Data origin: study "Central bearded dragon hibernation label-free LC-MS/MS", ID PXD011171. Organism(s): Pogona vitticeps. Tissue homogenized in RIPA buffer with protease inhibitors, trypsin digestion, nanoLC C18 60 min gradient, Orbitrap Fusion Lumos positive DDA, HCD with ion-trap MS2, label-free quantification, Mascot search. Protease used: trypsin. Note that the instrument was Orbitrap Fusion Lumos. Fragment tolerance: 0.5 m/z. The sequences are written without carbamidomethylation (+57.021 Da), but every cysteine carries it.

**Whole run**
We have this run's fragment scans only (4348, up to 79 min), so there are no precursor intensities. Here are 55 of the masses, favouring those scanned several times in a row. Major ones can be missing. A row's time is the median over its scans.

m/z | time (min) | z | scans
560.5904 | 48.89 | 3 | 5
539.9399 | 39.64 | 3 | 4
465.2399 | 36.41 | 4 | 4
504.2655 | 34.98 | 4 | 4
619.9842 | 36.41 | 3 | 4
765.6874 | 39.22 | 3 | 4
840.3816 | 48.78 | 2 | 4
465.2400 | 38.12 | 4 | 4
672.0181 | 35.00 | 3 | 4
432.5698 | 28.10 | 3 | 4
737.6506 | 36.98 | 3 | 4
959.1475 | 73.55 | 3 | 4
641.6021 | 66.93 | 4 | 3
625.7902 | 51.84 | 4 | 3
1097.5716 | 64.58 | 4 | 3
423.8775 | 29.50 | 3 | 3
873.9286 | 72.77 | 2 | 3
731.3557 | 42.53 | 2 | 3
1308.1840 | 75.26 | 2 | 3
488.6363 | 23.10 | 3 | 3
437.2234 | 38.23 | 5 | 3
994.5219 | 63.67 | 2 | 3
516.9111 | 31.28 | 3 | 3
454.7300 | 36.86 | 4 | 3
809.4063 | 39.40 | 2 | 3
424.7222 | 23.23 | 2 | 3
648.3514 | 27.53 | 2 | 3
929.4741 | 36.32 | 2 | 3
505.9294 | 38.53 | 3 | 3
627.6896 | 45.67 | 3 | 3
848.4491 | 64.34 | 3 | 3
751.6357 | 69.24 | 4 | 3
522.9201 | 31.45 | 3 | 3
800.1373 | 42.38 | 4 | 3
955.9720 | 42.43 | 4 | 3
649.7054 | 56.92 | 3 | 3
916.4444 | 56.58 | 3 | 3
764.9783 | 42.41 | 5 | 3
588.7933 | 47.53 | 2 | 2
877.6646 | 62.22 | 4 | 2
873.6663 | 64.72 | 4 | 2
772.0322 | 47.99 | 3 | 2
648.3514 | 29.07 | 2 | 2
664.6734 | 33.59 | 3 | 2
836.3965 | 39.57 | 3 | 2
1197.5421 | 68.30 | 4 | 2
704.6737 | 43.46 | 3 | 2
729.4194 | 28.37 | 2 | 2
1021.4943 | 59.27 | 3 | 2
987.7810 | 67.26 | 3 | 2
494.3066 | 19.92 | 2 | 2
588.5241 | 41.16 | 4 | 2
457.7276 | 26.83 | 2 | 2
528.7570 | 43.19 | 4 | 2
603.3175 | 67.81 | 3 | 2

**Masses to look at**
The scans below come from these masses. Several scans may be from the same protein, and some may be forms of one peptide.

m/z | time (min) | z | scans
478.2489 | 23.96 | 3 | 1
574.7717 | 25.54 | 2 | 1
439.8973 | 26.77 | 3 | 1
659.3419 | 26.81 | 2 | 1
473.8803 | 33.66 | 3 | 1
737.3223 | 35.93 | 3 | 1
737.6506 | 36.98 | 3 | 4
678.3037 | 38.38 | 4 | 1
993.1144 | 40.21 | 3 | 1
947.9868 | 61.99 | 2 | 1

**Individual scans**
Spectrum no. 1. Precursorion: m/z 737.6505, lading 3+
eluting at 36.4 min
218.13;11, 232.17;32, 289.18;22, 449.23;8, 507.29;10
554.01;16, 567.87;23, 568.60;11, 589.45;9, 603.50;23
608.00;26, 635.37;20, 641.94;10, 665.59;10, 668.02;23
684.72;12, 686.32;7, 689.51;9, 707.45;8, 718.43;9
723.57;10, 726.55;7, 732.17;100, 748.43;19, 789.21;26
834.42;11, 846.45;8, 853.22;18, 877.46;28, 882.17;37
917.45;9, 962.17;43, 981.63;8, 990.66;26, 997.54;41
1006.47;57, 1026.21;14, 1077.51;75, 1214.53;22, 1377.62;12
Ranking:
1. CGACGKTVYHAEEIQCN[Deamidated]GR, probability 0.99
Source protein: Cysteine and glycine-rich protein 3 (CSRP3, A0A6J0SQ70)
Ions assigned: 218.13 = b2; 232.17 = y2; 289.18 = b3; 449.23 = b4; 507.29 = y4; 567.87 = b10 2+; 603.50 = b11 2+; 608.00 = y10 2+; 635.37 = y5; 641.94 = y16 3+; 665.59 = y17 3+; 668.02 = b12 2+; 684.72 = y18 3+; 689.51 = y11 2+; 707.45 = a7; 723.57 = b13-H2O 2+; 748.43 = y6; 789.21 = b14 2+ or y13 2+; 834.42 = b8; 853.22 = b15 2+ or y14 2+; 877.46 = y7; 882.17 = y15 2+; 962.17 = y16 2+; 981.63 = b17-H2O 2+; 990.66 = b17 2+; 997.54 = y17 2+ or b9; 1006.47 = y8; 1026.21 = y18 2+; 1077.51 = y9; 1214.53 = y10; 1377.62 = y11

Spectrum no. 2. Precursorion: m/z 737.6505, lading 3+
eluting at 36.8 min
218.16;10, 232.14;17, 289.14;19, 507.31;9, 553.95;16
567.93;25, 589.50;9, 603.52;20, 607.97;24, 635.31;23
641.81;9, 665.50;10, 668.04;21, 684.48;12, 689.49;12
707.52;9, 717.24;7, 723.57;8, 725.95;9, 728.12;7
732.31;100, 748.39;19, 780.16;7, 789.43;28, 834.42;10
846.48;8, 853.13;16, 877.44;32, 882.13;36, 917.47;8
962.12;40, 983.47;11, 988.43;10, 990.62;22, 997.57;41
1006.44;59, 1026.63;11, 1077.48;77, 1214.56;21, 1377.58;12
Same precursor as scan 1 and at about the same time. The peaks in common include scan 1's y10 2+, y11, y11 2+, y15 2+, y16 2+, y16 3+, y17 3+ and y18 3+.
Ranking:
1. CGACGKTVYHAEEIQCN[Deamidated]GR, probability 0.99
Source protein: Cysteine and glycine-rich protein 3 (CSRP3, A0A6J0SQ70)
Ions assigned: 218.16 = b2; 232.14 = y2; 289.14 = b3; 507.31 = y4; 567.93 = b10 2+; 603.52 = b11 2+; 607.97 = y10 2+; 635.31 = y5; 641.81 = y16 3+; 665.50 = y17 3+; 668.04 = b12 2+; 684.48 = y18 3+; 689.49 = y11 2+; 717.24 = b7-H2O; 723.57 = b13-H2O 2+; 732.31 = b13 2+; 748.39 = y6; 834.42 = b8; 853.13 = b15 2+; 877.44 = y7; 882.13 = y15 2+; 962.12 = y16 2+; 988.43 = y8-H2O or y17-H2O 2+; 990.62 = b17 2+; 997.57 = y17 2+; 1006.44 = y8; 1077.48 = y9; 1214.56 = y10; 1377.58 = y11

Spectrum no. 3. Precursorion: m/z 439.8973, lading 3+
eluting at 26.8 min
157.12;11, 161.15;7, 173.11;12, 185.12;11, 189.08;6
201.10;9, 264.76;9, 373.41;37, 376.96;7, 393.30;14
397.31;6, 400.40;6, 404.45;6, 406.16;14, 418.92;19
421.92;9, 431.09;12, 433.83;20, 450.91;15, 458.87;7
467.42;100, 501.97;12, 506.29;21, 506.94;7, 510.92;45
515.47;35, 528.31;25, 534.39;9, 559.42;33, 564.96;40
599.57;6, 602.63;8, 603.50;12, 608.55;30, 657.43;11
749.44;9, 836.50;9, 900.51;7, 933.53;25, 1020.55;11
Ranking:
1. LSPSPSSQKSGSR, probability 0.99
Source protein: Lamin isoform X1 (LMNA, A0ABM5F3T8)
Ions assigned: 157.12 = y1-H2O; 173.11 = a2; 201.10 = b2; 373.41 = y11 3+; 406.16 = y4; 418.92 = y8 2+; 467.42 = y9 2+; 501.97 = y10-H2O 2+; 510.92 = y10 2+; 534.39 = y5; 559.42 = y11 2+; 602.63 = y12 2+; 749.44 = y7; 836.50 = y8; 933.53 = y9; 1020.55 = y10

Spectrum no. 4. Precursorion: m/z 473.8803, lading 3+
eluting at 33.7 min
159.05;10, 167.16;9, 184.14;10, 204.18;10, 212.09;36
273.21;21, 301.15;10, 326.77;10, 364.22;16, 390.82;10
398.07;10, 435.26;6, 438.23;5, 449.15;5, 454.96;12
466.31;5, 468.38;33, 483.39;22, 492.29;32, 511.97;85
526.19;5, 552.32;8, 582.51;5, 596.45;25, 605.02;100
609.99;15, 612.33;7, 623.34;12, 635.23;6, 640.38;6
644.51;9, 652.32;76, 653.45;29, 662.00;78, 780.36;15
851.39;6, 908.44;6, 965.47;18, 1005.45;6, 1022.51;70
Ranking:
1. PNWGGGAKCGACGK, probability 0.99
Source protein: Cysteine and glycine-rich protein 3 (CSRP3, A0A6J0SQ70)
Ions assigned: 159.05 = Imm-W; 184.14 = a2; 204.18 = y2; 212.09 = b2; 326.77 = y6 2+; 364.22 = y3; 390.82 = y7 2+; 435.26 = y4; 438.23 = b4-NH3; 454.96 = y9 2+; 483.39 = y10 2+; 492.29 = y5; 511.97 = y11 2+; 552.32 = b6-NH3; 605.02 = y12 2+; 612.33 = a7; 623.34 = b7-NH3; 635.23 = y6-NH3; 640.38 = b7; 652.32 = y6; 653.45 = y6 iso1; 662.00 = y13 2+; 780.36 = y7; 851.39 = y8; 908.44 = y9; 965.47 = y10; 1005.45 = y11-NH3; 1022.51 = y11

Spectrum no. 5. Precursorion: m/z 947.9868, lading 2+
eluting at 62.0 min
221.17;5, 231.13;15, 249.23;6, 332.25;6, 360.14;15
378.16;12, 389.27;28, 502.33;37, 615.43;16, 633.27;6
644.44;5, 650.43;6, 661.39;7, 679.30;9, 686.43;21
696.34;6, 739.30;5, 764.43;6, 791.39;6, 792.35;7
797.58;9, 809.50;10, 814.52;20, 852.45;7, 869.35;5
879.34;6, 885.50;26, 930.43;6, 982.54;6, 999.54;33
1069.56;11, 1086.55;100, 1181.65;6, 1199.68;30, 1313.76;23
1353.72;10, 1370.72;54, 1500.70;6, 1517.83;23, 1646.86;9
Ranking: no peptide assigned

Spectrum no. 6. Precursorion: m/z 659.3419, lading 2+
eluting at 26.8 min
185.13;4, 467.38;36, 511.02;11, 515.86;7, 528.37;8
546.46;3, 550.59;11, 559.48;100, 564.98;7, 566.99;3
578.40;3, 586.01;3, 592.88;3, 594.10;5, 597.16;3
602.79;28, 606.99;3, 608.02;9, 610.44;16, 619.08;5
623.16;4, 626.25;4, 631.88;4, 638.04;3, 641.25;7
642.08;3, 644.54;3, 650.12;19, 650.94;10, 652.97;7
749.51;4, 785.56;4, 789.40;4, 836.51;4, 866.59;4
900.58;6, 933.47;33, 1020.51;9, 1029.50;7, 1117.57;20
Same neutral mass as scan 3, in a different charge state and at about the same time. The peaks in common include scan 3's y7, y8, y9, y9 2+, y10, y10 2+, y11 2+ and y12 2+.
Ranking:
1. LSPSPSSQKSGSR, probability 0.99
Source protein: Lamin isoform X1 (LMNA, A0ABM5F3T8)
Ions assigned: 467.38 = y9 2+; 511.02 = y10 2+; 550.59 = y11-H2O 2+; 559.48 = y11 2+; 602.79 = y12 2+; 650.12 = p-H2O 2+; 749.51 = y7; 836.51 = y8; 933.47 = y9; 1020.51 = y10; 1117.57 = y11

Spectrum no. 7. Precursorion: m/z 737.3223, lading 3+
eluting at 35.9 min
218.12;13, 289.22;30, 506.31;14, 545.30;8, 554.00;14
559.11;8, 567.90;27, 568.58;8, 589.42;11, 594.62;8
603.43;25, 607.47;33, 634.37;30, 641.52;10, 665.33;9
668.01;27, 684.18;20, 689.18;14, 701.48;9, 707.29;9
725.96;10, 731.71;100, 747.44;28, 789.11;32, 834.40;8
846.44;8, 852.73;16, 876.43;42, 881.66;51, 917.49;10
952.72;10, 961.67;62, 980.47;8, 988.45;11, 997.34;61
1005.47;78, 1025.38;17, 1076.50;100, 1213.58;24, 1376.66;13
Relative to scan 1, this peptide measures about 0.98 Da lighter. Shared peaks include scan 1's b8, b10 2+, b11 2+, b12 2+, y11 2+, y16 2+, y16 3+ and y17 3+.
Ranking:
1. CGACGKTVYHAEEIQCNGR, probability 0.99
Source protein: Cysteine and glycine-rich protein 3 (CSRP3, A0A6J0SQ70)
Ions assigned: 218.12 = b2; 289.22 = b3; 506.31 = y4; 567.90 = b10 2+; 603.43 = b11 2+; 607.47 = y10 2+; 634.37 = y5; 641.52 = y16 3+; 665.33 = y17 3+; 668.01 = b12 2+; 684.18 = y18 3+; 689.18 = y11 2+; 731.71 = p-H2O 3+; 747.44 = y6; 789.11 = y13 2+ or b14 2+; 834.40 = b8; 852.73 = y14 2+ or b15 2+; 876.43 = y7; 881.66 = y15 2+; 952.72 = y16-H2O 2+; 961.67 = y16 2+; 980.47 = b9-NH3; 988.45 = y8-NH3; 997.34 = y17 2+ or b9; 1005.47 = y8; 1025.38 = y18 2+; 1076.50 = y9; 1213.58 = y10; 1376.66 = y11

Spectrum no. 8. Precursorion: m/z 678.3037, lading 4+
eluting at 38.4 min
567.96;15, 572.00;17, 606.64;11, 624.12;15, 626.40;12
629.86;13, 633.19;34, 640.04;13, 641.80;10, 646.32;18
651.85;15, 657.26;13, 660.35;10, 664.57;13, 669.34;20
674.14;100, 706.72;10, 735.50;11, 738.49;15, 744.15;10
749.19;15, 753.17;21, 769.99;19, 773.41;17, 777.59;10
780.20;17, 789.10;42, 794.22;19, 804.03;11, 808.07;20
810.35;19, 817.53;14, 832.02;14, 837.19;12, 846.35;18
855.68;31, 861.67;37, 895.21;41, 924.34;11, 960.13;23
Ranking:
1. CGACGKTVYHAEEIQCN[Deamidated]GRSFHK, probability 0.70
2. CGACGKTVYHAEEIQ[Deamidated]CNGRSFHK, probability 0.10
The site of the modification is ambiguous.
Source protein: Cysteine and glycine-rich protein 3 (CSRP3, A0A6J0SQ70), if the peptide is right
Ions assigned (best match): 567.96 = b10 2+ or y9 2+; 789.10 = y13 2+ or b14 2+; 846.35 = y7; 855.68 = b22 3+

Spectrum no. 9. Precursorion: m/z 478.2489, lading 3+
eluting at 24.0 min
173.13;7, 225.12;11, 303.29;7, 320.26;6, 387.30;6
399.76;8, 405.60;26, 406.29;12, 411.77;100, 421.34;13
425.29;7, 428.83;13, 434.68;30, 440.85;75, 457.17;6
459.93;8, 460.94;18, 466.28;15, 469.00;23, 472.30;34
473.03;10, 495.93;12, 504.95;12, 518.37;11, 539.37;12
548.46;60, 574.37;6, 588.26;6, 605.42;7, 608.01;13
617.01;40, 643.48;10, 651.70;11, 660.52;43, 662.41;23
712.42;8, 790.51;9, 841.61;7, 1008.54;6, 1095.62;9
Ranking:
1. ISHSSMQGSSKKR, probability 0.99
Source protein: Lamin isoform X1 (LMNA, A0ABM5F3T8)
Ions assigned: 173.13 = a2; 303.29 = y2; 320.26 = b3-H2O; 411.77 = y11 3+; 425.29 = b4; 440.85 = y12 3+; 472.30 = p-H2O 3+; 495.93 = y9-H2O 2+; 504.95 = y9 2+; 518.37 = y4; 539.37 = y10-H2O 2+; 548.46 = y10 2+; 588.26 = y5-NH3; 605.42 = y5; 608.01 = y11-H2O 2+; 617.01 = y11 2+; 643.48 = b6; 660.52 = y12 2+; 662.41 = y6; 790.51 = y7; 1008.54 = y9; 1095.62 = y10

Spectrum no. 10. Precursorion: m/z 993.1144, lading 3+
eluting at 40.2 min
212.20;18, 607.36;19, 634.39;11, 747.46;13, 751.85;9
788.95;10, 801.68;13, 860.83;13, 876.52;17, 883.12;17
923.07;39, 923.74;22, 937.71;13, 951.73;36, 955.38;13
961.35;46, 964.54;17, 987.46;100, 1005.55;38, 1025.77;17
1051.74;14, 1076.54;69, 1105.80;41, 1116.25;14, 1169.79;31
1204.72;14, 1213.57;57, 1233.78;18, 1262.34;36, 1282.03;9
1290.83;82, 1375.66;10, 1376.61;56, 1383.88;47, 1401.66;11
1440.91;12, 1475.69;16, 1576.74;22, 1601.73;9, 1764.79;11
Against scan 7, the neutral mass is about 767.38 Da heavier. Shared peaks include scan 7's y7, y8, y9, y10, y10 2+, y11, y16 2+ and y18 2+. Shifted by that mass, divided by the ion's charge: scan 7's b8 to 1601.73 (b16 here), b10 2+ to 951.73 (b18 2+ here), b12 2+ to 1051.74 (b20 2+ here).
Ranking:
1. PNWGGGAKCGACGKTVYHAEEIQCNGR, probability 0.99
Source protein: Cysteine and glycine-rich protein 3 (CSRP3, A0A6J0SQ70)
Ions assigned: 212.20 = b2; 607.36 = y10 2+; 634.39 = y5; 747.46 = y6; 751.85 = b15 2+; 788.95 = y13 2+; 801.68 = b16 2+; 860.83 = y24 3+; 876.52 = y7; 883.12 = b17 2+; 923.07 = y25 3+; 951.73 = b18 2+; 961.35 = y16 2+; 1005.55 = y8; 1025.77 = y18 2+; 1051.74 = b20 2+; 1076.54 = y9; 1105.80 = y19 2+; 1116.25 = b21 2+; 1169.79 = y20 2+; 1213.57 = y10; 1233.78 = y22 2+; 1262.34 = y23 2+; 1290.83 = y24 2+; 1376.61 = y11; 1383.88 = y25 2+; 1401.66 = b14; 1440.91 = y26 2+; 1475.69 = y12; 1576.74 = y13; 1601.73 = b16; 1764.79 = b17

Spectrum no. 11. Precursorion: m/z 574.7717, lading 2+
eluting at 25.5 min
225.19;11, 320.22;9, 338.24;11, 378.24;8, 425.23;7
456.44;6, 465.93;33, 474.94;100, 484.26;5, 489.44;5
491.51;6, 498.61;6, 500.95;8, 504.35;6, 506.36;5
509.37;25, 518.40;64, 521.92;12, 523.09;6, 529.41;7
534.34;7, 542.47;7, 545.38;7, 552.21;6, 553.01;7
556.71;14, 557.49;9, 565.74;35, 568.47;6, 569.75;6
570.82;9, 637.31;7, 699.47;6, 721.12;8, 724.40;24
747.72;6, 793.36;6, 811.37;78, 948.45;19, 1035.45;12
Relative to scan 9, the neutral mass is about 284.20 Da lighter. Recurring here: scan 9's b4. Moved by the same mass, divided by the ion's charge: that scan's y6 to 378.24 (y4 here), y7 to 506.36 (y5 here), y9 to 724.40 (y7 here), y10 to 811.37 (y8 here), y11 2+ to 474.94 (y9 2+ here).
Ranking:
1. ISHSSMQGSSK, probability 0.99
Source protein: Lamin isoform X1 (LMNA, A0ABM5F3T8)
Ions assigned: 320.22 = b3-H2O; 338.24 = b3; 378.24 = y4; 425.23 = b4; 465.93 = y9-H2O 2+; 474.94 = y9 2+; 484.26 = a5; 506.36 = y5; 509.37 = y10-H2O 2+; 518.40 = y10 2+; 565.74 = p-H2O 2+; 637.31 = y6; 724.40 = y7; 793.36 = y8-H2O; 811.37 = y8; 948.45 = y9; 1035.45 = y10

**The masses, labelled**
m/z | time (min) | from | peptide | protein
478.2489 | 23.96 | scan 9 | ISHSSMQGSSKKR | LMNA
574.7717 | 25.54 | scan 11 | ISHSSMQGSSK | LMNA
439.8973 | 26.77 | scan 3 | LSPSPSSQKSGSR | LMNA
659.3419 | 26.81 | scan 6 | LSPSPSSQKSGSR | LMNA
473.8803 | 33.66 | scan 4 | PNWGGGAKCGACGK | CSRP3
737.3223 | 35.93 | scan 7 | CGACGKTVYHAEEIQCNGR | CSRP3
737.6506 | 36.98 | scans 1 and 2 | CGACGKTVYHAEEIQCN[Deamidated]GR | CSRP3
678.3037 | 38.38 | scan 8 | CGACGKTVYHAEEIQCN[Deamidated]GRSFHK (uncertain) | CSRP3, if the peptide is right
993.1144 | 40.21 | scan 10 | PNWGGGAKCGACGKTVYHAEEIQCNGR | CSRP3
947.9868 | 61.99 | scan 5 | unassigned | -

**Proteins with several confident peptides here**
- Scans 1, 2, 4, 7 and 10: 3 peptides of Cysteine and glycine-rich protein 3 (CSRP3, A0A6J0SQ70). These scans cover residues 2-28 of its 194 residues. Scan 8 may belong here too.
- Scans 3, 6, 9 and 11: 3 peptides of Lamin isoform X1 (LMNA, A0ABM5F3T8). These scans cover residues 468-480 and 483-495 of its 740 residues.